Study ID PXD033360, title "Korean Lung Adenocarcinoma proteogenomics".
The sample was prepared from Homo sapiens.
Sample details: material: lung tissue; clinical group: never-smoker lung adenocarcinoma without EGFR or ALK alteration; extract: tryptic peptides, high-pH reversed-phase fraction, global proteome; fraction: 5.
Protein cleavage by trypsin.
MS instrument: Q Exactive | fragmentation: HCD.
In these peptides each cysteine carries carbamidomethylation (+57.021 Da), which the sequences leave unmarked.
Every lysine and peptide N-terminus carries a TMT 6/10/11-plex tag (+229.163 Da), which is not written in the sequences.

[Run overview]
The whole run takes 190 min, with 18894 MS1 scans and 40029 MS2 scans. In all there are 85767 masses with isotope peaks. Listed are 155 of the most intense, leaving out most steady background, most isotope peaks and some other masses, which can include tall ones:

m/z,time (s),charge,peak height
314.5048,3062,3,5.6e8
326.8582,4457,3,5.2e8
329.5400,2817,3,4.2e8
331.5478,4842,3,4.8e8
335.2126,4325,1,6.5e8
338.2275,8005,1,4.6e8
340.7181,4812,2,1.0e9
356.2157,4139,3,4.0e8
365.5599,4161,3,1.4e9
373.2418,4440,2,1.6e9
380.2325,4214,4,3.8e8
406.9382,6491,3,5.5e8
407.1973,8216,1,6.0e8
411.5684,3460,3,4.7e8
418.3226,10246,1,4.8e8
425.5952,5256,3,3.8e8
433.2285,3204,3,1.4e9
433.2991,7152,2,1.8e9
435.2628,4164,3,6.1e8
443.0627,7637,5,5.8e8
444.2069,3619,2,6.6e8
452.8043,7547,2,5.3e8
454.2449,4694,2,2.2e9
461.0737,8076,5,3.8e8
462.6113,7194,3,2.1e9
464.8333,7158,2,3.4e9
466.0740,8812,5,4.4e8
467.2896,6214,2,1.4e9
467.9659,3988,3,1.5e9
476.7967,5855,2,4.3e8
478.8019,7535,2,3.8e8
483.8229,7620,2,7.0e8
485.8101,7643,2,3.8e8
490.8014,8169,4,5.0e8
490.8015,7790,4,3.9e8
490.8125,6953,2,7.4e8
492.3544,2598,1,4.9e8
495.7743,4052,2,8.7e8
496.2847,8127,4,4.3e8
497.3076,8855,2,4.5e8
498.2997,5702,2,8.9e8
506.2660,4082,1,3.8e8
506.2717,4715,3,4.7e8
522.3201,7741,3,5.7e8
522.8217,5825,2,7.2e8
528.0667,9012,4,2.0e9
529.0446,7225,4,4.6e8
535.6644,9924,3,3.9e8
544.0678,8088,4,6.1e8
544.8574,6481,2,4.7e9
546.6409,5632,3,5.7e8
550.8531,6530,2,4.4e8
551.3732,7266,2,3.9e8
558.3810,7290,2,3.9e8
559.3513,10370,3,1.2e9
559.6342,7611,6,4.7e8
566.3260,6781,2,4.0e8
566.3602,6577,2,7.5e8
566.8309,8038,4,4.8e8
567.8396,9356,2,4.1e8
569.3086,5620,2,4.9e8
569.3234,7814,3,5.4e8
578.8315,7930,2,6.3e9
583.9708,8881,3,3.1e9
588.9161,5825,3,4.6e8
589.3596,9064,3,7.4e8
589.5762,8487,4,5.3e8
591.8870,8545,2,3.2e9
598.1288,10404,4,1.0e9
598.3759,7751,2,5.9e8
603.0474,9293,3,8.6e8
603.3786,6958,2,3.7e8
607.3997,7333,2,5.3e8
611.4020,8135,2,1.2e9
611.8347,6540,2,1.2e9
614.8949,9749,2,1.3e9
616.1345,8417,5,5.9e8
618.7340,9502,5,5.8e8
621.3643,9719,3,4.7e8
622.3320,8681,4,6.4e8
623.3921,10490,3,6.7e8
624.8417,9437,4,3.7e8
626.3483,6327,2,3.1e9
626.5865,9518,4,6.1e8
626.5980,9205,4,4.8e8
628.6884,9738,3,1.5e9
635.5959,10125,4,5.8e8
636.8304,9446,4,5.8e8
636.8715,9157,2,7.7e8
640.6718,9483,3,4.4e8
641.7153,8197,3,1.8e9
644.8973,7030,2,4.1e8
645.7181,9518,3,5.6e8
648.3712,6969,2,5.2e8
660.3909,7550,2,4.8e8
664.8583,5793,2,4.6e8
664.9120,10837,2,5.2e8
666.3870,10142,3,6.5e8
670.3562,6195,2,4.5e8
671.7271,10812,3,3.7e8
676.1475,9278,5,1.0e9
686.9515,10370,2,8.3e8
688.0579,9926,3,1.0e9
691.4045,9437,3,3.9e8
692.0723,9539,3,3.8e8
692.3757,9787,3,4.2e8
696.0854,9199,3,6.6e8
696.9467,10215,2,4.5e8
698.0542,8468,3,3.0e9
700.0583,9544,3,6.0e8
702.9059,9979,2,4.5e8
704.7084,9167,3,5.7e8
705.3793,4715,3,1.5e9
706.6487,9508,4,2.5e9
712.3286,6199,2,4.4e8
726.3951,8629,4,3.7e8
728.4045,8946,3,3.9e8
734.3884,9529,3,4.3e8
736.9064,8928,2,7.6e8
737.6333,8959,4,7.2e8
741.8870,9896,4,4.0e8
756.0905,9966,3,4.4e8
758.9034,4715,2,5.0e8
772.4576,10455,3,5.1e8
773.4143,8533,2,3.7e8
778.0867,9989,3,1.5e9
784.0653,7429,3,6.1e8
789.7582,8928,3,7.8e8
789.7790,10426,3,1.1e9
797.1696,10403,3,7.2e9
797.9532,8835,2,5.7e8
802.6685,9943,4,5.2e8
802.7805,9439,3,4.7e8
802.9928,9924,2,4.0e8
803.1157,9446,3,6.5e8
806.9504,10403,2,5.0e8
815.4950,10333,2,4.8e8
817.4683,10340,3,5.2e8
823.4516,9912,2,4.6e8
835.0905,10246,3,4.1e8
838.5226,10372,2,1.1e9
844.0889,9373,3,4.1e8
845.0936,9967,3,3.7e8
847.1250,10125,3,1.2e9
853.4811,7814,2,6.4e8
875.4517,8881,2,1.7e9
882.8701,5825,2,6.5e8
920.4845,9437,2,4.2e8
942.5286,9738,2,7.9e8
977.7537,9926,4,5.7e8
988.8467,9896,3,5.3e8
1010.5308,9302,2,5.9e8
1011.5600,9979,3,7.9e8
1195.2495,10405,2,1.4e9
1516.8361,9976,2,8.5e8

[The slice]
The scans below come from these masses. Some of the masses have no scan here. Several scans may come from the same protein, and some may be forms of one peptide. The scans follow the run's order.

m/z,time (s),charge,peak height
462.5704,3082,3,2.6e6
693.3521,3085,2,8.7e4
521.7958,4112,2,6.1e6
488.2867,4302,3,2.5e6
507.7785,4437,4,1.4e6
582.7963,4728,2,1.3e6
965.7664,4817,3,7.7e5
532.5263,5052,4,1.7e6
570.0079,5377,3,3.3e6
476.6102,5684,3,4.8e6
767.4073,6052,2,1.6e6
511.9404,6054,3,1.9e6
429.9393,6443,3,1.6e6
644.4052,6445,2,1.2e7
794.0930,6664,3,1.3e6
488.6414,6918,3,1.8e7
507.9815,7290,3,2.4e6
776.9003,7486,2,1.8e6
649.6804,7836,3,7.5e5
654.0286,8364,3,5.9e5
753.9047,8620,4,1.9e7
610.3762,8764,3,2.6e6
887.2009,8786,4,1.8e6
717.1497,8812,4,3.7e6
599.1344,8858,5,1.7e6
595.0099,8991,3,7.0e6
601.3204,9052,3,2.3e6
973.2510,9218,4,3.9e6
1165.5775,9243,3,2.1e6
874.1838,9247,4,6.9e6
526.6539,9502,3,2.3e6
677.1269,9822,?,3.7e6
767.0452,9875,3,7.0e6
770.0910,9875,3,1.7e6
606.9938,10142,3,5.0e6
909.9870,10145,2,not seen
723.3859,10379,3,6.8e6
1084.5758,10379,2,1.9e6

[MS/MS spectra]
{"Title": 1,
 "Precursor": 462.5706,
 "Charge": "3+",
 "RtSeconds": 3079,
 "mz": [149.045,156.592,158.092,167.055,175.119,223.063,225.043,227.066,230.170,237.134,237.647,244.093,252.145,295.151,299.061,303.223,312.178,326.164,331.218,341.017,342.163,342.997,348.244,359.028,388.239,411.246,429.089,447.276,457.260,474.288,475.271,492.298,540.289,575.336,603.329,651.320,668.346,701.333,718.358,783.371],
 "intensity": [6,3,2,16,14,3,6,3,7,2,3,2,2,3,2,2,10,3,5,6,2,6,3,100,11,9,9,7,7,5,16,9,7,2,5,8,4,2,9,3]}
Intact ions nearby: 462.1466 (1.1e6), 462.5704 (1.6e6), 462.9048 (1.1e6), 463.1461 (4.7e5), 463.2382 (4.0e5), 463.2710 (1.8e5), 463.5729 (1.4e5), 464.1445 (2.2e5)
Best candidate: TGSQDQEVHR 99%
Source protein: Endoglin (ENG, P17813)
Peaks accounted for:
- 156.59: y(2)^2+
- 158.09: y(1)-NH3
- 175.12: y(1)
- 230.17: cleaved tag
- 237.13: internal VH
- 244.09: internal QD
- 295.15: y(2)-NH3
- 303.22: a(1)
- 312.18: y(2)
- 326.16: y(5)-NH3^2+
- 331.22: b(1)
- 388.24: b(2)
- 411.25: y(3)
- 447.28: a(3)
- 457.26: b(3)-H2O
- 475.27: b(3)
- 540.29: y(4)
- 575.34: a(4)
- 603.33: b(4)
- 651.32: y(5)-NH3
- 668.35: y(5)
- 701.33: b(5)-NH3
- 718.36: b(5)
- 783.37: y(6)

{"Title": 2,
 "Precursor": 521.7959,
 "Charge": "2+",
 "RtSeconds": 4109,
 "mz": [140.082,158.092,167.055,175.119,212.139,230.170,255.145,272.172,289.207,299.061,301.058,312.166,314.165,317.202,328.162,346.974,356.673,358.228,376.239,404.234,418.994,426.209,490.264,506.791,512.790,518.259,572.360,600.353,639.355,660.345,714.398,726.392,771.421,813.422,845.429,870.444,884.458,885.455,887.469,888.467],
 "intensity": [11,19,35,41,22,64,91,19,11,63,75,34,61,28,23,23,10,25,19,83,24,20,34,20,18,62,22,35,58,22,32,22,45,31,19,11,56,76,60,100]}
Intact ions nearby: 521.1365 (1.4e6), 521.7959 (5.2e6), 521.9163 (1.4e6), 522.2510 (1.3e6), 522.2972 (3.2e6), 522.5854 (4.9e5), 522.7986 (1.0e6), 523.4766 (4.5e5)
Best candidate: SSPVGGGPR 99%
Source protein: Cdc42 effector protein 1 (CDC42EP1, Q00587)
Peaks accounted for:
- 158.09: y(1)-NH3
- 175.12: y(1)
- 230.17: cleaved tag
- 255.15: y(2)-NH3
- 272.17: y(2)
- 289.21: a(1)
- 312.17: y(3)-NH3
- 317.20: b(1)
- 376.24: a(2)
- 404.23: b(2)
- 426.21: y(5)-NH3
- 512.79: precursor-H2O^2+
- 572.36: a(4)
- 600.35: b(4)
- 639.36: y(7)
- 714.40: b(6)
- 726.39: y(8)
- 771.42: b(7)

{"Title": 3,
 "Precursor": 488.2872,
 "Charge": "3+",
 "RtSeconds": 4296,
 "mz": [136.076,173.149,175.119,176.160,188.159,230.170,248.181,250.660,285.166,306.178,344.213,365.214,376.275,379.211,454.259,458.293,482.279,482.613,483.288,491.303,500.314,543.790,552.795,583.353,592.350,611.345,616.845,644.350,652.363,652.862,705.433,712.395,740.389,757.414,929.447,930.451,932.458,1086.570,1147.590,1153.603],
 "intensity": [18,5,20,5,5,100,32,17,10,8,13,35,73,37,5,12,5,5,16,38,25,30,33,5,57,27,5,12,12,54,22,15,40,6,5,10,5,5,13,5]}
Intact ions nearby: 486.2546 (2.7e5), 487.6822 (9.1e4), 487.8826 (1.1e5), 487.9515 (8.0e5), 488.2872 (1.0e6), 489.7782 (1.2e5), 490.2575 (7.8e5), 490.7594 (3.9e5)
Best candidate: NRQEITDK at M+1 99%
Source protein: Rho-associated protein kinase 1 (ROCK1, Q13464)
Peaks accounted for:
- 230.17: cleaved tag
- 250.66: b(2)^2+
- 285.17: internal RQ
- 306.18: b(3)-NH3^2+
- 344.21: b(1)
- 376.28: y(1)
- 379.21: b(4)^2+
- 482.28: precursor-NH3^3+
- 482.61: precursor-NH3^3+ M+1
- 483.29: b(2)-NH3
- 491.30: y(2)
- 500.31: b(2)
- 543.79: b(7)^2+
- 592.35: y(3)
- 611.35: b(3)-NH3
- 705.43: y(4)
- 740.39: b(4)-NH3
- 757.41: b(4)
- 1086.57: b(7)

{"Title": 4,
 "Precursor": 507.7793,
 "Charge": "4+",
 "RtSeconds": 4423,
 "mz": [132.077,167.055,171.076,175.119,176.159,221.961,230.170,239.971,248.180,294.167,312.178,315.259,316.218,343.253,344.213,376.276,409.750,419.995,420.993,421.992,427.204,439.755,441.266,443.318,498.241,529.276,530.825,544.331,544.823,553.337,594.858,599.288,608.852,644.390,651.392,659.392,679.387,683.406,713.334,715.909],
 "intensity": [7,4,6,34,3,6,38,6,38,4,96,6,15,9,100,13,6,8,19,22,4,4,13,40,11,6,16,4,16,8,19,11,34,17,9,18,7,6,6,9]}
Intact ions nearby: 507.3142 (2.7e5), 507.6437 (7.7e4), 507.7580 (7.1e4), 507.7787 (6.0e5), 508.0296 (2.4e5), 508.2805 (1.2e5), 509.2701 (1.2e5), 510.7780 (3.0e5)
Best candidate: NPPPSRPLQVNTADHR 99%
Source protein: FAS-associated factor 2 (FAF2, Q96CS3)
Peaks accounted for:
- 175.12: y(1)
- 230.17: cleaved tag
- 294.17: y(2)-H2O
- 312.18: y(2)
- 316.22: a(1)
- 344.21: b(1)
- 427.20: y(3)
- 439.76: b(6)^2+
- 441.27: b(2)
- 498.24: y(4)
- 544.82: b(8)^2+
- 599.29: y(5)
- 608.85: b(9)^2+
- 679.39: internal PSRPLQ
- 713.33: y(6)

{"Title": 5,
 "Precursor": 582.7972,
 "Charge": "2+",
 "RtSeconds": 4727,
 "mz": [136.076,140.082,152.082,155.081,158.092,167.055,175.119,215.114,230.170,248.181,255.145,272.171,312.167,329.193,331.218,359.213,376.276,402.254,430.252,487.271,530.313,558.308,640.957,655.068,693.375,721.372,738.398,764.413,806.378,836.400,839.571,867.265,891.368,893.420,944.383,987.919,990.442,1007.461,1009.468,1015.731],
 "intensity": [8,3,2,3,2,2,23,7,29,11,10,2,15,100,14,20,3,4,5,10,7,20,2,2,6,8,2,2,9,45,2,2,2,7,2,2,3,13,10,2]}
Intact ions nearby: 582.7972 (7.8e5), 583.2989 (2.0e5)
Best candidate: EAGAYDGPR 99%
Source protein: Protein disulfide-isomerase A3 (PDIA3, P30101)
Peaks accounted for:
- 136.08: immonium Y
- 155.08: internal GP
- 158.09: y(1)-NH3
- 175.12: y(1)
- 230.17: cleaved tag
- 255.15: y(2)-NH3
- 272.17: y(2)
- 312.17: y(3)-NH3
- 329.19: y(3)
- 331.22: a(1)
- 359.21: b(1)
- 402.25: a(2)
- 430.25: b(2)
- 487.27: b(3)
- 530.31: a(4)
- 558.31: b(4)
- 693.38: a(5)
- 721.37: b(5)
- 806.38: y(8)
- 836.40: b(6)
- 893.42: b(7)

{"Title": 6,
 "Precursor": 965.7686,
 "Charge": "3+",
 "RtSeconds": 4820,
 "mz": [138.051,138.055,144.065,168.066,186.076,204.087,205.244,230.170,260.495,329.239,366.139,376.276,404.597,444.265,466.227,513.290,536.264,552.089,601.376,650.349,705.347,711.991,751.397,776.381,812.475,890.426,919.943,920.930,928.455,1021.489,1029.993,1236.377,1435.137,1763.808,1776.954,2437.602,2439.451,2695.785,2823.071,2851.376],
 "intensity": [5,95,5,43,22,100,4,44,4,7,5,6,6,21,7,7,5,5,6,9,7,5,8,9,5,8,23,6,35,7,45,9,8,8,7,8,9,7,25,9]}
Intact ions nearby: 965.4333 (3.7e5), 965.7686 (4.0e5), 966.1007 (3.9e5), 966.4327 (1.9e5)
Best candidate: VDCTANTNTCNK, glycosylated (about 1038 Da of glycan, composition uncertain), taking the precursor as the M+1 isotope peak 90%
Source protein: Protein disulfide-isomerase A3 (PDIA3, P30101)
Peaks accounted for:
- 138.06: HexNAc fragment
- 144.07: HexNAc fragment
- 168.07: HexNAc-2H2O
- 186.08: HexNAc-H2O
- 204.09: HexNAc
- 230.17: cleaved tag
- 329.24: b(1)
- 366.14: HexHexNAc
- 376.28: y(1)
- 444.27: b(2)
- 650.35: y(3)
- 705.35: b(4)
- 751.40: y(4)
- 776.38: b(5)
- 890.43: b(6)
- 928.46: Y0^2+
- 1029.99: Y1^2+

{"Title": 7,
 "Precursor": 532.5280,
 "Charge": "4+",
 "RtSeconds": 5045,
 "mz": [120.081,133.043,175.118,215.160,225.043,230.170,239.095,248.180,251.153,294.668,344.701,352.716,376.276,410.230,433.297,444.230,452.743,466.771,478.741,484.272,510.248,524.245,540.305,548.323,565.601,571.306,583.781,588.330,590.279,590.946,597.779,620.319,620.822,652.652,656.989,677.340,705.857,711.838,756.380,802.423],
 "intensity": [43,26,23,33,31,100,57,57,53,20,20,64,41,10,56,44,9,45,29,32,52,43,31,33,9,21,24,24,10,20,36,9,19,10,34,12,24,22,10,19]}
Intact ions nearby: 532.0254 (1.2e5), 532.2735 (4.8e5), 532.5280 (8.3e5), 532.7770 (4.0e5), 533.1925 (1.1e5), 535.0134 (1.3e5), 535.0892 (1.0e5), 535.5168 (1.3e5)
Best candidate: RDSQGNCFIDRDGK at M+1 99%
Source protein: BTB/POZ domain-containing protein KCTD21 (KCTD21, Q4G0X4)
Peaks accounted for:
- 120.08: immonium F
- 133.04: immonium C(cam)
- 230.17: cleaved tag
- 251.15: b(2)^2+
- 294.67: b(3)^2+
- 352.72: y(4)^2+
- 376.28: y(1)
- 410.23: y(5)^2+
- 433.30: y(2)
- 444.23: b(6)^2+
- 466.77: y(6)^2+
- 484.27: b(2)-NH3
- 524.25: b(7)^2+
- 540.31: y(7)^2+
- 548.32: y(3)
- 571.31: b(3)-NH3
- 588.33: b(3)
- 597.78: b(8)^2+
- 620.32: y(8)^2+
- 620.82: y(8)^2+ M+1
- 677.34: y(9)^2+
- 705.86: y(10)^2+
- 711.84: b(10)^2+
- 756.38: b(5)-NH3
- 802.42: y(5)-NH3

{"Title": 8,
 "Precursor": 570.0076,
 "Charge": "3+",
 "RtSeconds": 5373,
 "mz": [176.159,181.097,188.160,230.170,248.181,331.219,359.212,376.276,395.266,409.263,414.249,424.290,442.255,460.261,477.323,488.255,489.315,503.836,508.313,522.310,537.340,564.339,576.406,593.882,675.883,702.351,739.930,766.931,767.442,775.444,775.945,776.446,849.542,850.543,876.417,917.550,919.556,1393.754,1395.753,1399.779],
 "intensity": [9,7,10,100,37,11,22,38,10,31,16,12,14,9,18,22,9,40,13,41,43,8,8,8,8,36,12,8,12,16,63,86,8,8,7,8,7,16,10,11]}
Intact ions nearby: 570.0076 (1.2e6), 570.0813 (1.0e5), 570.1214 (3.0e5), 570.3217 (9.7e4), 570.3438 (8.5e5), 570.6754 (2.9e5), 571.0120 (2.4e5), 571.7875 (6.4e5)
Best candidate: EEVDSSVKK 99%
Source protein: SPATS2-like protein (SPATS2L, Q9NUQ6)
Peaks accounted for:
- 230.17: cleaved tag
- 331.22: a(1)
- 359.21: b(1)
- 376.28: y(1)
- 460.26: a(2)
- 488.26: b(2)
- 503.84: y(5)^2+
- 702.35: b(4)
- 876.42: b(6)

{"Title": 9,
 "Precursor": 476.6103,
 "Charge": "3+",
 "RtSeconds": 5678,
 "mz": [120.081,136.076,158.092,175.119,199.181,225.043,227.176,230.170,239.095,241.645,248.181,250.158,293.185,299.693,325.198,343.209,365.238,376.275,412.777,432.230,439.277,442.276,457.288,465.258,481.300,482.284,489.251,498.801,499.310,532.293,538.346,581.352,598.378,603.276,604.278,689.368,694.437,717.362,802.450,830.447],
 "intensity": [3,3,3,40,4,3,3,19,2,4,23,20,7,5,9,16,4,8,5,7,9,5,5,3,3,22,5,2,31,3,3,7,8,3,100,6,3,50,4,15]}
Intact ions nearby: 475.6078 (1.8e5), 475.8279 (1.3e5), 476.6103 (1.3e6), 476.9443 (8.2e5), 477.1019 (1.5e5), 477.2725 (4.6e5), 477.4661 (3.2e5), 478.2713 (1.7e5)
Best candidate: SDGDLIVPARR 99%
Source protein: Methylmalonic aciduria type A protein, mitochondrial (MMAA, Q8IVH4)
Peaks accounted for:
- 158.09: y(1)-NH3
- 175.12: y(1)
- 199.18: internal LI-CO
- 227.18: internal LI
- 230.17: cleaved tag
- 241.65: y(4)-NH3^2+
- 250.16: y(4)^2+
- 299.69: y(5)^2+
- 325.20: internal PAR
- 412.78: y(7)^2+
- 432.23: b(2)
- 481.30: y(4)-H2O
- 482.28: y(4)-NH3
- 489.25: b(3)
- 498.80: y(9)^2+
- 499.31: y(4)
- 581.35: y(5)-NH3
- 598.38: y(5)
- 604.28: b(4)
- 689.37: a(5)
- 694.44: y(6)-NH3
- 717.36: b(5)
- 802.45: a(6)
- 830.45: b(6)

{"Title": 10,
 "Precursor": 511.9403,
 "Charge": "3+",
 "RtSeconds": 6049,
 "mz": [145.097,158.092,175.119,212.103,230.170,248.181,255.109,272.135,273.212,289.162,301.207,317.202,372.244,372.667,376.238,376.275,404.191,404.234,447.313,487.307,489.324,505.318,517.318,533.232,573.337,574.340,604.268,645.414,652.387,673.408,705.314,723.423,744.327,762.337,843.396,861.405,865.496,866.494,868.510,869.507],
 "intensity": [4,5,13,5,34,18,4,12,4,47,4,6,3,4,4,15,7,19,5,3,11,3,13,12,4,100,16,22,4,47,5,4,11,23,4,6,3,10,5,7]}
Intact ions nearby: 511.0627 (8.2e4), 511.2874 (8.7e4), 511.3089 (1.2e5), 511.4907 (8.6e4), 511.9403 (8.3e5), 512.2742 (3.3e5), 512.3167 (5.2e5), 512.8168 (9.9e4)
Best candidate: SSIGVVGTAEDNR 99%
Source protein: D-dopachrome decarboxylase (DDT, P30046) (or a close relative)
Peaks accounted for:
- 158.09: y(1)-NH3
- 175.12: y(1)
- 230.17: cleaved tag
- 272.14: y(2)-NH3
- 289.16: y(2)
- 317.20: b(1)
- 372.67: y(7)-H2O^2+
- 376.24: a(2)
- 404.19: y(3)
- 404.23: b(2)
- 489.32: a(3)
- 517.32: b(3)
- 533.23: y(4)
- 574.34: b(4)
- 604.27: y(5)
- 645.41: a(5)
- 673.41: b(5)
- 705.31: y(6)
- 744.33: y(7)-H2O
- 762.34: y(7)
- 843.40: y(8)-H2O
- 861.41: y(8)

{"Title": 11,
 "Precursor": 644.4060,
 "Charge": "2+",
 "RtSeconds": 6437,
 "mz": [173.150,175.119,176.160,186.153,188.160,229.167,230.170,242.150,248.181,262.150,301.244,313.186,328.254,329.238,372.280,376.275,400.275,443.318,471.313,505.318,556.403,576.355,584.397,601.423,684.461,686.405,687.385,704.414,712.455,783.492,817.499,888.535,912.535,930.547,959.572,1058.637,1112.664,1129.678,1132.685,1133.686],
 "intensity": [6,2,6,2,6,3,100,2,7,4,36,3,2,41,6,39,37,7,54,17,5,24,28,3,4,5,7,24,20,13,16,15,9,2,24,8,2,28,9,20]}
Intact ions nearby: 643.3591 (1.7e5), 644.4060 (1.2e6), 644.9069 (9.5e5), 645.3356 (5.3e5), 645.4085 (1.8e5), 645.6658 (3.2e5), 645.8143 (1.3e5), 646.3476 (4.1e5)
Best candidate: VAAIQAEK 99%
Source protein: Histone H1.0 (H1-0, P07305)
Peaks accounted for:
- 230.17: cleaved tag
- 242.15: internal IQ
- 301.24: a(1)
- 313.19: internal AIQ
- 329.24: b(1)
- 372.28: a(2)
- 376.28: y(1)
- 400.28: b(2)
- 443.32: a(3)
- 471.31: b(3)
- 505.32: y(2)
- 556.40: a(4)
- 576.36: y(3)
- 584.40: b(4)
- 684.46: a(5)
- 686.41: y(4)-H2O
- 687.39: y(4)-NH3
- 704.41: y(4)
- 712.46: b(5)
- 783.49: b(6)
- 817.50: y(5)
- 888.54: y(6)
- 912.54: b(7)
- 959.57: y(7)

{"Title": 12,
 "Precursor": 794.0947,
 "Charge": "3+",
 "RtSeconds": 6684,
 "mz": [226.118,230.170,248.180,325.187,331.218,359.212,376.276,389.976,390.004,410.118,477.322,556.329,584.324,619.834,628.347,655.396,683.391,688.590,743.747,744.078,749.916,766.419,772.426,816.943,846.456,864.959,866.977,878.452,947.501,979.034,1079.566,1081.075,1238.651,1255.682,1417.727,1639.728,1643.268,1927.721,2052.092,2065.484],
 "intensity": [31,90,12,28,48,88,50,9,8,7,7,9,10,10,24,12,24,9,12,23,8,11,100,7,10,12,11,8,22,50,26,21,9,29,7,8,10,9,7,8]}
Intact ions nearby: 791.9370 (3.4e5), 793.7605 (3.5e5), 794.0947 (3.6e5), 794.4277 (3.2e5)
Best candidate: no confident match

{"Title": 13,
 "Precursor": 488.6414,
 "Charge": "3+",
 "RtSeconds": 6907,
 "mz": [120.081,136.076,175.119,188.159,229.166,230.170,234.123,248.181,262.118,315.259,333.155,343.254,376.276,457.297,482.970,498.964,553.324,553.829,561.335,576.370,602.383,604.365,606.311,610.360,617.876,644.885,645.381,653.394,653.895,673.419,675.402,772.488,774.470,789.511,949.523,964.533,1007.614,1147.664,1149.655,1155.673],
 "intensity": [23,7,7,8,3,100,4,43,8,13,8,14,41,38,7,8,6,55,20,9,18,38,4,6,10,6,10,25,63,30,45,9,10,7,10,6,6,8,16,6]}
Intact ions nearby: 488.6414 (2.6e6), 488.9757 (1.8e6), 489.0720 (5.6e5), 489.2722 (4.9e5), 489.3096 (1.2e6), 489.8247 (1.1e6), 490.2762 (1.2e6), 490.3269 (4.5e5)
Best candidate: LNFAVASRK 99%
Source protein: Protein disulfide-isomerase A3 (PDIA3, P30101)
Peaks accounted for:
- 120.08: immonium F
- 230.17: cleaved tag
- 234.12: internal NF-CO
- 262.12: internal NF
- 315.26: a(1)
- 333.16: internal NFA
- 343.25: b(1)
- 376.28: y(1)
- 457.30: b(2)
- 482.97: precursor-NH3^3+
- 561.34: y(8)^2+
- 576.37: a(3)
- 602.38: y(3)-NH3
- 604.37: b(3)
- 673.42: y(4)-NH3
- 675.40: b(4)
- 772.49: y(5)-NH3
- 774.47: b(5)
- 789.51: y(5)
- 1007.61: y(7)

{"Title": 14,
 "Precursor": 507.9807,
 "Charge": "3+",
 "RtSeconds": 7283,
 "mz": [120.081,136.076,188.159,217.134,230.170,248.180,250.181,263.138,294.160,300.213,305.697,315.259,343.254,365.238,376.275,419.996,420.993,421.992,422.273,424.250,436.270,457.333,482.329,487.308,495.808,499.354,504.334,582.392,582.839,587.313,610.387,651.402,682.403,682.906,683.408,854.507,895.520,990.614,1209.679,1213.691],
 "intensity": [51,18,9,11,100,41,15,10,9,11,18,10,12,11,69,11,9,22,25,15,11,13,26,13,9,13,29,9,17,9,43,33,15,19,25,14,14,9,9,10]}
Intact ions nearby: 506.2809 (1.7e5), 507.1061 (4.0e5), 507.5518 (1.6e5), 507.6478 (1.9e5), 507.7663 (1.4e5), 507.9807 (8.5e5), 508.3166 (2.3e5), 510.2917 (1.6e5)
Best candidate: LRQPFFQK 99%
Source protein: Protein SET (SET, Q01105) (or a close relative)
Peaks accounted for:
- 120.08: immonium F
- 230.17: cleaved tag
- 250.18: b(2)^2+
- 305.70: b(3)-NH3^2+
- 315.26: a(1)
- 343.25: b(1)
- 376.28: y(1)
- 436.27: b(5)^2+
- 482.33: b(2)-NH3
- 487.31: y(2)-NH3
- 499.35: b(2)
- 504.33: y(2)
- 610.39: b(3)-NH3
- 651.40: y(3)
- 854.51: b(5)-NH3
- 895.52: y(5)

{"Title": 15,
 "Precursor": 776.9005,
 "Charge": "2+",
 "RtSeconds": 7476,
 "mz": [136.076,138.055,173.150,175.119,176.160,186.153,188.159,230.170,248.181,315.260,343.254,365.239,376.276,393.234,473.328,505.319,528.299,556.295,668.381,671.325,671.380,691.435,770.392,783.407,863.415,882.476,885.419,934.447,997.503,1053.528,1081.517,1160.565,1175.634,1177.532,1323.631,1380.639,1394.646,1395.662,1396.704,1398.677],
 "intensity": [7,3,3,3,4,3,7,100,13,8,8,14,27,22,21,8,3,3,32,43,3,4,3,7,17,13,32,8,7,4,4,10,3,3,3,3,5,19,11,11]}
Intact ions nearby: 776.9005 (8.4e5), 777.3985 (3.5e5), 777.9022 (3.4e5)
Best candidate: YYDVDYEK 99%
Source protein: Protein disulfide-isomerase A3 (PDIA3, P30101)
Peaks accounted for:
- 136.08: immonium Y
- 230.17: cleaved tag
- 365.24: a(1)
- 376.28: y(1)
- 393.23: b(1)
- 505.32: y(2)
- 528.30: a(2)
- 556.30: b(2)
- 668.38: y(3)
- 671.33: b(3)
- 770.39: b(4)
- 783.41: y(4)
- 882.48: y(5)
- 885.42: b(5)
- 997.50: y(6)
- 1160.57: y(7)
- 1177.53: b(7)

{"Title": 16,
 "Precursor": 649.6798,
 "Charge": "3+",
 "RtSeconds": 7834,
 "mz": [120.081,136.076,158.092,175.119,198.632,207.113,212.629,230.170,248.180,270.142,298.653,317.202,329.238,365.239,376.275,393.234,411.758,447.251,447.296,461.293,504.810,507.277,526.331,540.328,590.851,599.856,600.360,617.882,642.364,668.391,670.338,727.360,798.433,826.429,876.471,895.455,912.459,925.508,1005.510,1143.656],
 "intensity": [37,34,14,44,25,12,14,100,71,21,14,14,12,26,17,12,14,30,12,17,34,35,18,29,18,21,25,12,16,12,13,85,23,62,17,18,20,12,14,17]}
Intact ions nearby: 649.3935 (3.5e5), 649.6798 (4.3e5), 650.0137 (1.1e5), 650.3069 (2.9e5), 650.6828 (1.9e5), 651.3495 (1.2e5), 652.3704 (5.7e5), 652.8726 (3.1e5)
Best candidate: YNYGVVESFTVQRR 99%
Source protein: HLA class II histocompatibility antigen, DR beta 4 chain (HLA-DRB4, P13762)
Peaks accounted for:
- 120.08: immonium F
- 136.08: immonium Y
- 158.09: y(1)-NH3
- 175.12: y(1)
- 230.17: cleaved tag
- 365.24: a(1)
- 393.23: b(1)
- 447.25: y(7)^2+
- 507.28: b(2)
- 642.36: y(5)-NH3
- 670.34: b(3)
- 727.36: b(4)
- 798.43: a(5)
- 826.43: b(5)
- 876.47: y(7)-NH3
- 1005.51: y(8)-NH3

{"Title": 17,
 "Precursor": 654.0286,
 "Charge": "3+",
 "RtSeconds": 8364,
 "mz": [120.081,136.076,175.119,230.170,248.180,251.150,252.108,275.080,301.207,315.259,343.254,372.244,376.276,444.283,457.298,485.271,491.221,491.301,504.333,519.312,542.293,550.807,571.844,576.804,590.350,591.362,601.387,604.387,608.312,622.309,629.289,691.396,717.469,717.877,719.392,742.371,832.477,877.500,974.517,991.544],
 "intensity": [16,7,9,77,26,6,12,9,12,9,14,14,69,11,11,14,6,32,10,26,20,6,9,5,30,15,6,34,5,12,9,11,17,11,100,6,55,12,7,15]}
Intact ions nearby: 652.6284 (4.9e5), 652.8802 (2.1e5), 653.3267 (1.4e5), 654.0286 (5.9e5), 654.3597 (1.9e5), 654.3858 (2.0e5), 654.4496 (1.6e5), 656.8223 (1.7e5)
Best candidate: AAFAELHNCIIDK 99%
Source protein: SPATS2-like protein (SPATS2L, Q9NUQ6)
Peaks accounted for:
- 120.08: immonium F
- 230.17: cleaved tag
- 251.15: internal LH
- 252.11: internal HN
- 275.08: internal NC
- 301.21: b(1)
- 372.24: b(2)
- 376.28: y(1)
- 485.27: b(7)^2+
- 491.30: y(2)
- 519.31: b(3)
- 542.29: b(8)^2+
- 590.35: b(4)
- 604.39: y(3)
- 622.31: b(9)^2+
- 691.40: a(5)
- 717.47: y(4)
- 719.39: b(5)
- 832.48: b(6)
- 877.50: y(5)
- 974.52: y(6)-NH3
- 991.54: y(6)

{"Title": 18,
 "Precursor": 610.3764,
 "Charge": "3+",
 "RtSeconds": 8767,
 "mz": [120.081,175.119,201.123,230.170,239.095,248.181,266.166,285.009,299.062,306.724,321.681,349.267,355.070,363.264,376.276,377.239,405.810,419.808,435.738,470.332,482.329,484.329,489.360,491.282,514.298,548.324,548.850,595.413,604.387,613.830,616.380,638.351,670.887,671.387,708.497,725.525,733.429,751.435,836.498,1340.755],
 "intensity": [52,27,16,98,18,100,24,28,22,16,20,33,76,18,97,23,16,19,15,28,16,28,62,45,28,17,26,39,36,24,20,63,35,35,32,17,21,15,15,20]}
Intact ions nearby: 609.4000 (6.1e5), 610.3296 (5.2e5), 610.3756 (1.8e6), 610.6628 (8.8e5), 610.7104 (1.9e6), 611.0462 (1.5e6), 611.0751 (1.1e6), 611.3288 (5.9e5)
Best candidate: RLLLLEEEDLK 99%
Source protein: Mitogen-activated protein kinase kinase kinase 20 (MAP3K20, Q9NYL2)
Peaks accounted for:
- 230.17: cleaved tag
- 306.72: b(3)^2+
- 363.26: b(4)^2+
- 376.28: y(1)
- 419.81: b(5)^2+
- 482.33: b(2)-NH3
- 484.33: b(6)^2+
- 489.36: y(2)
- 548.85: b(7)^2+
- 595.41: b(3)-NH3
- 604.39: y(3)
- 670.89: b(9)^2+
- 671.39: b(9)^2+ M+1
- 708.50: b(4)-NH3
- 725.53: b(4)
- 733.43: y(4)
- 1340.76: b(9)

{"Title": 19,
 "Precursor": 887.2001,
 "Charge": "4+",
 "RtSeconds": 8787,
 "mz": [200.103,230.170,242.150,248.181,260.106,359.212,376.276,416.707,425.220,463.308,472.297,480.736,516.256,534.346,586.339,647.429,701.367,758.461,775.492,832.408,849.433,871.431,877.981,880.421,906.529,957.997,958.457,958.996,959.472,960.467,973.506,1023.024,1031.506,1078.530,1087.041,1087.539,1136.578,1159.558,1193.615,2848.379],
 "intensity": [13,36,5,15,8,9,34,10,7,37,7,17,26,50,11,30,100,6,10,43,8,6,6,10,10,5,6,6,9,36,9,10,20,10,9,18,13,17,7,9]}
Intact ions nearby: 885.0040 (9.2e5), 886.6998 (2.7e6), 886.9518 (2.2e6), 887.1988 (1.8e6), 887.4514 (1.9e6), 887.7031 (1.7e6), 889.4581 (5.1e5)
Best candidate: ELNDMQAQLVEECAHRNELQMQLASK at M+2 99%
Source protein: Rho-associated protein kinase 1 (ROCK1, Q13464)
Peaks accounted for:
- 200.10: internal QA
- 230.17: cleaved tag
- 242.15: internal QL
- 260.11: internal MQ
- 359.21: b(1)
- 376.28: y(1)
- 463.31: y(2)
- 472.30: b(2)
- 534.35: y(3)
- 586.34: b(3)
- 647.43: y(4)
- 701.37: b(4)
- 758.46: y(5)-NH3
- 775.49: y(5)
- 832.41: b(5)
- 877.98: y(13)^2+
- 906.53: y(6)
- 958.00: y(14)^2+
- 960.47: b(6)
- 1031.51: b(7)
- 1078.53: y(16)-NH3^2+
- 1087.04: y(16)^2+
- 1087.54: y(16)^2+ M+1
- 1136.58: y(17)^2+
- 1159.56: b(8)

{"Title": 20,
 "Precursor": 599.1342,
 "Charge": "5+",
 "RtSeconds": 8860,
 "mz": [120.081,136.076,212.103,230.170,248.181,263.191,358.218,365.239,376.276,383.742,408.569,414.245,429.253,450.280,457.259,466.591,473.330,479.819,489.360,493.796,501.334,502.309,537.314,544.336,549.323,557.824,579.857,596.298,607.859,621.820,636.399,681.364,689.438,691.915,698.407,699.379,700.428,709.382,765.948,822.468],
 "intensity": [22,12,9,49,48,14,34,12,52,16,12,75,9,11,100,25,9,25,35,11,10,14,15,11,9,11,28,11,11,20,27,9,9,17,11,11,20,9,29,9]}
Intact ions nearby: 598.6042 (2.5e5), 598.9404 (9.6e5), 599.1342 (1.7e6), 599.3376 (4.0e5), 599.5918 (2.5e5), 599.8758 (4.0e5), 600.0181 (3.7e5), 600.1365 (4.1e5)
Best candidate: RLTDLASQM(+15.99)AEMQLAELRAEIK 85%; or RLTDLASQMAEM(+15.99)QLAELRAEIK 10%
Too few site-determining ions to place the modification firmly.
Source protein: SPATS2-like protein (SPATS2L, Q9NUQ6)
Peaks accounted for (first sequence):
- 230.17: cleaved tag
- 358.22: b(4)^2+
- 376.28: y(1)
- 450.28: b(6)^2+
- 479.82: y(6)^2+
- 489.36: y(2)
- 493.80: b(7)^2+
- 544.34: y(7)^2+
- 557.82: b(8)^2+
- 579.86: y(8)^2+
- 636.40: y(9)^2+
- 689.44: y(4)
- 691.92: y(10)-NH3^2+
- 698.41: b(4)-NH3
- 700.43: y(10)^2+
- 765.95: y(11)^2+

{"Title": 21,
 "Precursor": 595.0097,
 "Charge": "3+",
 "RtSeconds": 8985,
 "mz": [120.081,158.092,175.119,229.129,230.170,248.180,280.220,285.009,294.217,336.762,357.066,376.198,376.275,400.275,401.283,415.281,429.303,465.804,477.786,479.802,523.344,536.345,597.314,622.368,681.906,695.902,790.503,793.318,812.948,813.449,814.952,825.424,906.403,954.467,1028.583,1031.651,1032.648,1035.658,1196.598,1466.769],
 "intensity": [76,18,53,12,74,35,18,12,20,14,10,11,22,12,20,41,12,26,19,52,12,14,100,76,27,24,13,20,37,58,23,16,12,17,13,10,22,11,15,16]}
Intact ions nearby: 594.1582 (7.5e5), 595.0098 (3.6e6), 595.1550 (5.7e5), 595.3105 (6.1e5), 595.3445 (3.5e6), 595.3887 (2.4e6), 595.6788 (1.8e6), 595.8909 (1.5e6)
Best candidate: KLEEIDGFFAR 99%
Source protein: Sulfhydryl oxidase 1 (QSOX1, O00391)
Peaks accounted for:
- 120.08: immonium F
- 158.09: y(1)-NH3
- 175.12: y(1)
- 229.13: y(2)-NH3
- 230.17: cleaved tag
- 294.22: b(1)^2+
- 376.20: y(3)-NH3
- 415.28: b(3)^2+
- 479.80: b(4)^2+
- 536.35: b(5)^2+
- 597.31: y(5)
- 622.37: b(7)^2+
- 695.90: b(8)^2+
- 825.42: y(7)
- 954.47: y(8)
- 1196.60: y(10)

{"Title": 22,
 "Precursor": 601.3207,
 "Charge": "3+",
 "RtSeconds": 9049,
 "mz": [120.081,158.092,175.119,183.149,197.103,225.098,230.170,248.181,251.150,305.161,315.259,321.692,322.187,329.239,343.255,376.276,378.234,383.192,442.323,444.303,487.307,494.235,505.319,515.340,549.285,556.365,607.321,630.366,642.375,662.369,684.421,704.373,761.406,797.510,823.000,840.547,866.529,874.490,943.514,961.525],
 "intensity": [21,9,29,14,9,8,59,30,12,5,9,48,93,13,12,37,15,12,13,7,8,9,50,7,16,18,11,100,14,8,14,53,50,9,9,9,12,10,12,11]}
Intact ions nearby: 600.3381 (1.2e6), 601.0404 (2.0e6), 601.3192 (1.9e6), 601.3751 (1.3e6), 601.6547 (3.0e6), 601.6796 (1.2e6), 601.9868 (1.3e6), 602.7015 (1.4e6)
Best candidate: LTADMISHPLGDFR 99%
Source protein: Cdc42 effector protein 1 (CDC42EP1, Q00587)
Peaks accounted for:
- 120.08: immonium F
- 158.09: y(1)-NH3
- 175.12: y(1)
- 197.10: internal SH-CO
- 225.10: internal SH
- 230.17: cleaved tag
- 305.16: y(2)-NH3
- 315.26: a(1)
- 322.19: y(2)
- 343.26: b(1)
- 383.19: internal PLGD
- 444.30: b(2)
- 494.24: y(4)
- 515.34: b(3)
- 607.32: y(5)
- 630.37: b(4)
- 704.37: y(6)
- 761.41: b(5)
- 874.49: b(6)
- 943.51: b(7)-H2O
- 961.53: b(7)

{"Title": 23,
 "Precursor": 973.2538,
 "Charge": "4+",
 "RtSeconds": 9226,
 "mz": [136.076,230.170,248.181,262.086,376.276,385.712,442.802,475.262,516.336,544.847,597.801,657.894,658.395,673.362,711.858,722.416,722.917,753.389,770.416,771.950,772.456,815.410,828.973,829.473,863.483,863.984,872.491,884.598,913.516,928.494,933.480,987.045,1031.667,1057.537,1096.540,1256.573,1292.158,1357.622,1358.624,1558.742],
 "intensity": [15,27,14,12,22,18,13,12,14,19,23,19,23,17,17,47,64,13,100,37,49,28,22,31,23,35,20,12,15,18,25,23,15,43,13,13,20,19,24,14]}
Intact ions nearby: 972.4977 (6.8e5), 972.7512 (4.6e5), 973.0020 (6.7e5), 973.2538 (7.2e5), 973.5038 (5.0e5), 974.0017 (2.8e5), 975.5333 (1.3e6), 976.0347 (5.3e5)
Best candidate: no confident match

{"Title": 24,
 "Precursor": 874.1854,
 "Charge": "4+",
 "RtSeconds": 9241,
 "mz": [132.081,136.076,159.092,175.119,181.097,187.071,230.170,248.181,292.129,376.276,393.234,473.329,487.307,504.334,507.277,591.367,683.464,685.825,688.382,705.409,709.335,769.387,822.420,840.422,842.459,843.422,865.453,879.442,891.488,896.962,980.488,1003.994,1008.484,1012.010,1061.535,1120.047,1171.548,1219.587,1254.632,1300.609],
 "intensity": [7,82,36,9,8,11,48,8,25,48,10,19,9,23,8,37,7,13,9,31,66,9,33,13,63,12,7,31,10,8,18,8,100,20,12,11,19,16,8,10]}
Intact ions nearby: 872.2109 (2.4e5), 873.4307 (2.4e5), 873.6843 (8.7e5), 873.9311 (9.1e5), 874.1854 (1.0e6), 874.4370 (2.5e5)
Best candidate: YNSDLGEYQAVTELGRPDAEYWNSQK at M+2 99%
Source protein: HLA class II histocompatibility antigen, DR beta 4 chain (HLA-DRB4, P13762)
Peaks accounted for:
- 136.08: immonium Y
- 159.09: immonium W
- 187.07: internal GE
- 230.17: cleaved tag
- 292.13: internal YQ
- 376.28: y(1)
- 393.23: b(1)
- 487.31: y(2)-NH3
- 504.33: y(2)
- 507.28: b(2)
- 591.37: y(3)
- 688.38: y(4)-NH3
- 705.41: y(4)
- 709.34: b(4)
- 822.42: b(5)
- 840.42: y(12)^2+
- 879.44: b(6)
- 891.49: y(5)
- 896.96: y(13)^2+
- 980.49: a(7)
- 1008.48: b(7)
- 1012.01: y(15)^2+
- 1061.54: y(16)^2+
- 1171.55: b(8)
- 1219.59: b(20)^2+
- 1254.63: y(8)

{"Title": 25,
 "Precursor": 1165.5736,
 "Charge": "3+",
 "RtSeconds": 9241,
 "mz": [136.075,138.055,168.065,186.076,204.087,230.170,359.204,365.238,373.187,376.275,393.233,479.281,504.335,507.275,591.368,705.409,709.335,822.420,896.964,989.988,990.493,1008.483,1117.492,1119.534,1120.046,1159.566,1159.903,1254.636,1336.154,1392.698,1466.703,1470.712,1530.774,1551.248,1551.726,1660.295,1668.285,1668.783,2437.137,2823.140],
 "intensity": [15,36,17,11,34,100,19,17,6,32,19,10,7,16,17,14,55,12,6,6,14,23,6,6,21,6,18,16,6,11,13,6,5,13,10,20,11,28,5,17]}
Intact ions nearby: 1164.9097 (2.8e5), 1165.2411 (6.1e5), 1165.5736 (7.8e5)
Best candidate: YNSDLGEYQ(+0.98)AVTELGRPDAEYWNSQK at M+2 90%
Source protein: HLA class II histocompatibility antigen, DR beta 4 chain (HLA-DRB4, P13762)
Peaks accounted for:
- 136.08: immonium Y
- 230.17: cleaved tag
- 365.24: a(1)
- 376.28: y(1)
- 393.23: b(1)
- 479.28: a(2)
- 504.34: y(2)
- 507.28: b(2)
- 591.37: y(3)
- 705.41: y(4)
- 709.34: b(4)
- 822.42: b(5)
- 896.96: y(13)^2+
- 1008.48: b(7)
- 1120.05: b(18)^2+
- 1254.64: y(8)
- 1336.15: y(21)^2+
- 1392.70: y(22)^2+
- 1466.70: y(10)
- 1470.71: b(11)

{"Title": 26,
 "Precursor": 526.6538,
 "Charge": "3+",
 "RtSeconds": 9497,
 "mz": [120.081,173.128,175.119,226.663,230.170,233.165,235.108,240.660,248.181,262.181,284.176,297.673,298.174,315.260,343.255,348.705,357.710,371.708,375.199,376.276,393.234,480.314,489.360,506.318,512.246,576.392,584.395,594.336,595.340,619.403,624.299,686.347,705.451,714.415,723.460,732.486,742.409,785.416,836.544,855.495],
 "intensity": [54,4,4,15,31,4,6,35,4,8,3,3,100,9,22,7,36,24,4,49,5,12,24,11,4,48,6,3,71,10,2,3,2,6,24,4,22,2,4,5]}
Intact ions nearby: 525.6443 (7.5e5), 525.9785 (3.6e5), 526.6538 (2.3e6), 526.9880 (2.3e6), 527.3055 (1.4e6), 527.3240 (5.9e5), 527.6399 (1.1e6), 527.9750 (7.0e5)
Best candidate: IHDFLFSLK 99%
Source protein: FAS-associated factor 2 (FAF2, Q96CS3)
Peaks accounted for:
- 120.08: immonium F
- 230.17: cleaved tag
- 235.11: internal FS
- 240.66: b(2)^2+
- 298.17: b(3)^2+
- 315.26: a(1)
- 343.26: b(1)
- 371.71: b(4)^2+
- 376.28: y(1)
- 480.31: b(2)
- 489.36: y(2)
- 576.39: y(3)
- 595.34: b(3)
- 705.45: y(4)-H2O
- 714.42: a(4)
- 723.46: y(4)
- 742.41: b(4)
- 836.54: y(5)
- 855.50: b(5)

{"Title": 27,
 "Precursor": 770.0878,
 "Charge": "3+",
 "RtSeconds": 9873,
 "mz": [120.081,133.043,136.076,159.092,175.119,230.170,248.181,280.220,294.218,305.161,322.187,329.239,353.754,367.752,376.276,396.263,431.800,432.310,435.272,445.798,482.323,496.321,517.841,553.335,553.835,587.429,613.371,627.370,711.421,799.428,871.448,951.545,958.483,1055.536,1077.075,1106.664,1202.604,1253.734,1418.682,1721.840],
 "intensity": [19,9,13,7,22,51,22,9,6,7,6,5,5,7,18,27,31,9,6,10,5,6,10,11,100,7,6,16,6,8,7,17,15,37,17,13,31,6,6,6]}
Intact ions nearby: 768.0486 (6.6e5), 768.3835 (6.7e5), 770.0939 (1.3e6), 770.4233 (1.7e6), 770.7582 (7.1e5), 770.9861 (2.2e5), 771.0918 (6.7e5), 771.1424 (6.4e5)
Best candidate: KFGVTDFPSCYLLFR 99%
Source protein: Sulfhydryl oxidase 1 (QSOX1, O00391)
Peaks accounted for:
- 120.08: immonium F
- 133.04: immonium C(cam)
- 136.08: immonium Y
- 175.12: y(1)
- 230.17: cleaved tag
- 294.22: b(1)^2+
- 305.16: y(2)-NH3
- 322.19: y(2)
- 367.75: b(2)^2+
- 396.26: b(3)^2+
- 435.27: y(3)
- 445.80: b(4)^2+
- 496.32: b(5)^2+
- 553.84: b(6)^2+
- 587.43: b(1)
- 627.37: b(7)^2+
- 711.42: y(5)
- 799.43: b(10)^2+
- 871.45: y(6)
- 958.48: y(7)
- 1055.54: y(8)
- 1106.66: b(6)
- 1202.60: y(9)
- 1253.73: b(7)
- 1418.68: y(11)
- 1721.84: y(14)

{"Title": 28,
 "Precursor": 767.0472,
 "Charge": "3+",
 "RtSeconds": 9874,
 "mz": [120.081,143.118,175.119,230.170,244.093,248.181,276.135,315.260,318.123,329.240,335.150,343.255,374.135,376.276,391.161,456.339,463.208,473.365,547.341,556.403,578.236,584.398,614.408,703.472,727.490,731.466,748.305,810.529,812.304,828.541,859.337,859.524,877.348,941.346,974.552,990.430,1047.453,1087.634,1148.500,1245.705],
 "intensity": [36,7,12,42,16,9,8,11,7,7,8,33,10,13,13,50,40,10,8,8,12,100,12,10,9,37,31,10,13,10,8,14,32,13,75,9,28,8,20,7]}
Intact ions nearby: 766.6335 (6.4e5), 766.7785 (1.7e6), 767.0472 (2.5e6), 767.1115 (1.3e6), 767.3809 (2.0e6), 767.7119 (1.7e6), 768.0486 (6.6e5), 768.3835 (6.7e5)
Best candidate: LLQFQDLTGIESM(+15.99)DQCR 99%
Source protein: FAS-associated factor 2 (FAF2, Q96CS3)
Peaks accounted for:
- 120.08: immonium F
- 175.12: y(1)
- 230.17: cleaved tag
- 244.09: internal QD
- 276.14: internal QF
- 315.26: a(1)
- 318.12: y(2)-NH3
- 335.15: y(2)
- 343.26: b(1)
- 391.16: internal FQD
- 456.34: b(2)
- 463.21: y(3)
- 556.40: a(3)
- 578.24: y(4)
- 584.40: b(3)
- 703.47: a(4)
- 731.47: b(4)
- 748.31: y(6)-CH4SO
- 812.30: y(6)
- 859.52: b(5)
- 877.35: y(7)-CH4SO
- 941.35: y(7)
- 974.55: b(6)
- 990.43: y(8)-CH4SO
- 1047.45: y(9)-CH4SO
- 1087.63: b(7)
- 1148.50: y(10)-CH4SO
- 1245.71: b(9)

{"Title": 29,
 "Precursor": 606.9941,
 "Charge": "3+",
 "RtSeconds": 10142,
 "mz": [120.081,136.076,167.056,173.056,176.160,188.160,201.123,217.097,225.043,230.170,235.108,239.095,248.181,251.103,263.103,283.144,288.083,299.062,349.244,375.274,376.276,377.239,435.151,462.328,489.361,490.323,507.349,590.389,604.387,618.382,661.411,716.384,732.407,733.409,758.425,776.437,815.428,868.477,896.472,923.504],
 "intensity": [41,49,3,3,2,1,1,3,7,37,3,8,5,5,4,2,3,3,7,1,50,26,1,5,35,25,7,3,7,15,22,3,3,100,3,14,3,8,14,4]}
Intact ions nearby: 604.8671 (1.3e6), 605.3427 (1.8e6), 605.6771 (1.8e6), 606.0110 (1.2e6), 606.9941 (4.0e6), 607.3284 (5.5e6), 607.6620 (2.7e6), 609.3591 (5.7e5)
Best candidate: FLQDYFDGN(+0.98)LK 99%
Source protein: Protein disulfide-isomerase A3 (PDIA3, P30101)
Peaks accounted for:
- 120.08: immonium F
- 136.08: immonium Y
- 173.06: internal DG
- 230.17: cleaved tag
- 235.11: internal FD-CO
- 263.10: internal FD
- 288.08: internal DGN(+0.98)
- 349.24: a(1)
- 376.28: y(1)
- 377.24: b(1)
- 435.15: internal FDGN(+0.98)
- 462.33: a(2)
- 489.36: y(2)
- 490.32: b(2)
- 590.39: a(3)
- 604.39: y(3)
- 618.38: b(3)
- 661.41: y(4)
- 716.38: b(4)-NH3
- 733.41: b(4)
- 758.43: y(5)-H2O
- 776.44: y(5)
- 868.48: a(5)
- 896.47: b(5)
- 923.50: y(6)

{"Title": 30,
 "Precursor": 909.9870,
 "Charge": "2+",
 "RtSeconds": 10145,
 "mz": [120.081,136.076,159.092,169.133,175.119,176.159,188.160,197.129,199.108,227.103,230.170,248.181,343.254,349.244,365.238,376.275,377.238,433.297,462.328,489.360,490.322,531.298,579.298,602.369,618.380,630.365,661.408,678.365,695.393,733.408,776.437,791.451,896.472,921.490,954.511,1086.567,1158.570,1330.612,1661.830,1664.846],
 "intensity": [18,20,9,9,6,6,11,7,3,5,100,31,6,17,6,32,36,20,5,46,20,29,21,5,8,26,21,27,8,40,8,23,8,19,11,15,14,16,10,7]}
The same neutral mass as scan 29, at another charge and at about the same time. The peaks in common include scan 29's b(2), b(3), b(4), b(5), y(1), y(2), y(4) and y(5).
Best candidate: FLQDYFDGN(+0.98)LK 99%
Source protein: Protein disulfide-isomerase A3 (PDIA3, P30101)
Peaks accounted for:
- 120.08: immonium F
- 136.08: immonium Y
- 230.17: cleaved tag
- 349.24: a(1)
- 376.28: y(1)
- 377.24: b(1)
- 462.33: a(2)
- 489.36: y(2)
- 490.32: b(2)
- 618.38: b(3)
- 661.41: y(4)
- 733.41: b(4)
- 776.44: y(5)
- 896.47: b(5)
- 1086.57: y(7)
- 1158.57: b(7)
- 1330.61: b(9)

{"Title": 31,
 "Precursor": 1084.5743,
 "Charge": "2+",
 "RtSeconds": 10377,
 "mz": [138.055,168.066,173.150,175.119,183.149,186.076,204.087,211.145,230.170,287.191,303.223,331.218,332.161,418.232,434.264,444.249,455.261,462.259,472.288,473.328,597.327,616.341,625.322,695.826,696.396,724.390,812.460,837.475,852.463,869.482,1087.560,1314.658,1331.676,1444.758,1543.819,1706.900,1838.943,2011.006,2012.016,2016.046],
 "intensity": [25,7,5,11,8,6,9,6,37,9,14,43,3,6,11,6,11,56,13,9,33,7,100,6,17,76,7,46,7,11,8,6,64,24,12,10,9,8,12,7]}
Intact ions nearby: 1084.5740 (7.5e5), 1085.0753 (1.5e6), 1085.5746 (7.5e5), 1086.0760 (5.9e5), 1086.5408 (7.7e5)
Best candidate: TMYVLPFSMGPVGSPLSR 99%
Source protein: Phosphoenolpyruvate carboxykinase [GTP], mitochondrial (PCK2, Q16822)
Peaks accounted for:
- 175.12: y(1)
- 183.15: internal LP-CO
- 211.15: internal LP
- 230.17: cleaved tag
- 303.22: a(1)
- 331.22: b(1)
- 332.16: internal PFS
- 434.26: a(2)
- 444.25: b(2)-H2O
- 455.26: y(4)-NH3
- 462.26: b(2)
- 472.29: y(4)
- 597.33: a(3)
- 616.34: y(6)
- 625.32: b(3)
- 696.40: a(4)
- 724.39: b(4)
- 812.46: y(8)
- 837.48: b(5)
- 852.46: y(9)-NH3
- 869.48: y(9)
- 1087.56: y(11)
- 1314.66: y(13)-NH3
- 1331.68: y(13)
- 1444.76: y(14)
- 1543.82: y(15)
- 1706.90: y(16)

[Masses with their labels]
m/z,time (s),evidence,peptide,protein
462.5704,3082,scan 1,TGSQDQEVHR,ENG
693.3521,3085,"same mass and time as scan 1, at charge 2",TGSQDQEVHR,ENG
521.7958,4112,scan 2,SSPVGGGPR,CDC42EP1
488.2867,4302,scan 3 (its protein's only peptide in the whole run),NRQEITDK at M+1,ROCK1 (rests on one peptide)
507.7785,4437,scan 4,NPPPSRPLQVNTADHR,FAF2
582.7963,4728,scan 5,EAGAYDGPR,PDIA3
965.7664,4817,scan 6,"VDCTANTNTCNK carrying about 1038 Da of N-glycan of unsettled composition, taking the precursor as the M+1 isotope peak",PDIA3
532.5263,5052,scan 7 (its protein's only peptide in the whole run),RDSQGNCFIDRDGK at M+1,KCTD21 (rests on one peptide)
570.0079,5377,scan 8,EEVDSSVKK,SPATS2L
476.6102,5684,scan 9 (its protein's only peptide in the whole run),SDGDLIVPARR,MMAA (rests on one peptide)
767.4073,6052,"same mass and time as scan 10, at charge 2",SSIGVVGTAEDNR,DDT (or a close relative)
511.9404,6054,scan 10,SSIGVVGTAEDNR,DDT (or a close relative)
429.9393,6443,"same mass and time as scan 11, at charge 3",VAAIQAEK,H1-0
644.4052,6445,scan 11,VAAIQAEK,H1-0
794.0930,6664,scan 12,not assigned,-
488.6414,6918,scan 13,LNFAVASRK,PDIA3
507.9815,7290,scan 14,LRQPFFQK,SET (or a close relative)
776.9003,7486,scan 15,YYDVDYEK,PDIA3
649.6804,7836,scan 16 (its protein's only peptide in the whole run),YNYGVVESFTVQRR,HLA-DRB4 (rests on one peptide)
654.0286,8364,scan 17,AAFAELHNCIIDK,SPATS2L
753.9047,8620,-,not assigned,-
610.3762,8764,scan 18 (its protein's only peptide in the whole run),RLLLLEEEDLK,MAP3K20 (rests on one peptide)
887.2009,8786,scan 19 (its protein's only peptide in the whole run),ELNDMQAQLVEECAHRNELQMQLASK at M+2,ROCK1 (rests on one peptide)
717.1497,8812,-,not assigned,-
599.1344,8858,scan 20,RLTDLASQM(+15.99)AEMQLAELRAEIK (site uncertain),SPATS2L
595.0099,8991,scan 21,KLEEIDGFFAR,QSOX1
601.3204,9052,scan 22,LTADMISHPLGDFR,CDC42EP1
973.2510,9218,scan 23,not assigned,-
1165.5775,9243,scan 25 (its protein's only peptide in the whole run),YNSDLGEYQ(+0.98)AVTELGRPDAEYWNSQK at M+2,HLA-DRB4 (rests on one peptide)
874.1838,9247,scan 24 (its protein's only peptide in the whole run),YNSDLGEYQAVTELGRPDAEYWNSQK at M+2,HLA-DRB4 (rests on one peptide)
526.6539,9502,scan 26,IHDFLFSLK,FAF2
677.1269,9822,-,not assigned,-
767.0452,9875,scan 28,LLQFQDLTGIESM(+15.99)DQCR,FAF2
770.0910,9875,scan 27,KFGVTDFPSCYLLFR,QSOX1
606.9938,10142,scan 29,FLQDYFDGN(+0.98)LK,PDIA3
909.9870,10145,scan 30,FLQDYFDGN(+0.98)LK,PDIA3
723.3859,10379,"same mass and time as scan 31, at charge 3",TMYVLPFSMGPVGSPLSR,PCK2
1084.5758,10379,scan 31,TMYVLPFSMGPVGSPLSR,PCK2

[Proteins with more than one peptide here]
- Scans 2 and 22: 2 peptides of Cdc42 effector protein 1 (CDC42EP1, Q00587). These scans cover residues 33-46 and 302-310 of its 391 residues.
- Scans 3 and 19: 2 peptides of Rho-associated protein kinase 1 (ROCK1, Q13464). These scans cover residues 927-934 and 1058-1083 of its 1354 residues.
- Scans 4, 26 and 28: 3 peptides of FAS-associated factor 2 (FAF2, Q96CS3). These scans cover residues 17-33, 62-77 and 387-395 of its 445 residues.
- Scans 5, 6, 13, 15, 29 and 30: 5 peptides of Protein disulfide-isomerase A3 (PDIA3, P30101). These scans cover residues 83-94, 111-119, 264-271, 297-305 and 352-362 of its 505 residues.
- Scans 8, 17 and 20: 3 peptides of SPATS2-like protein (SPATS2L, Q9NUQ6). These scans cover residues 244-252, 255-267 and 298-319 of its 558 residues.
- Scans 16, 24 and 25: 2 peptides of HLA class II histocompatibility antigen, DR beta 4 chain (HLA-DRB4, P13762). These scans cover residues 69-94 and 110-123 of its 266 residues.
- Scans 21 and 27: 2 peptides of Sulfhydryl oxidase 1 (QSOX1, O00391). These scans cover residues 172-182 and 228-242 of its 747 residues.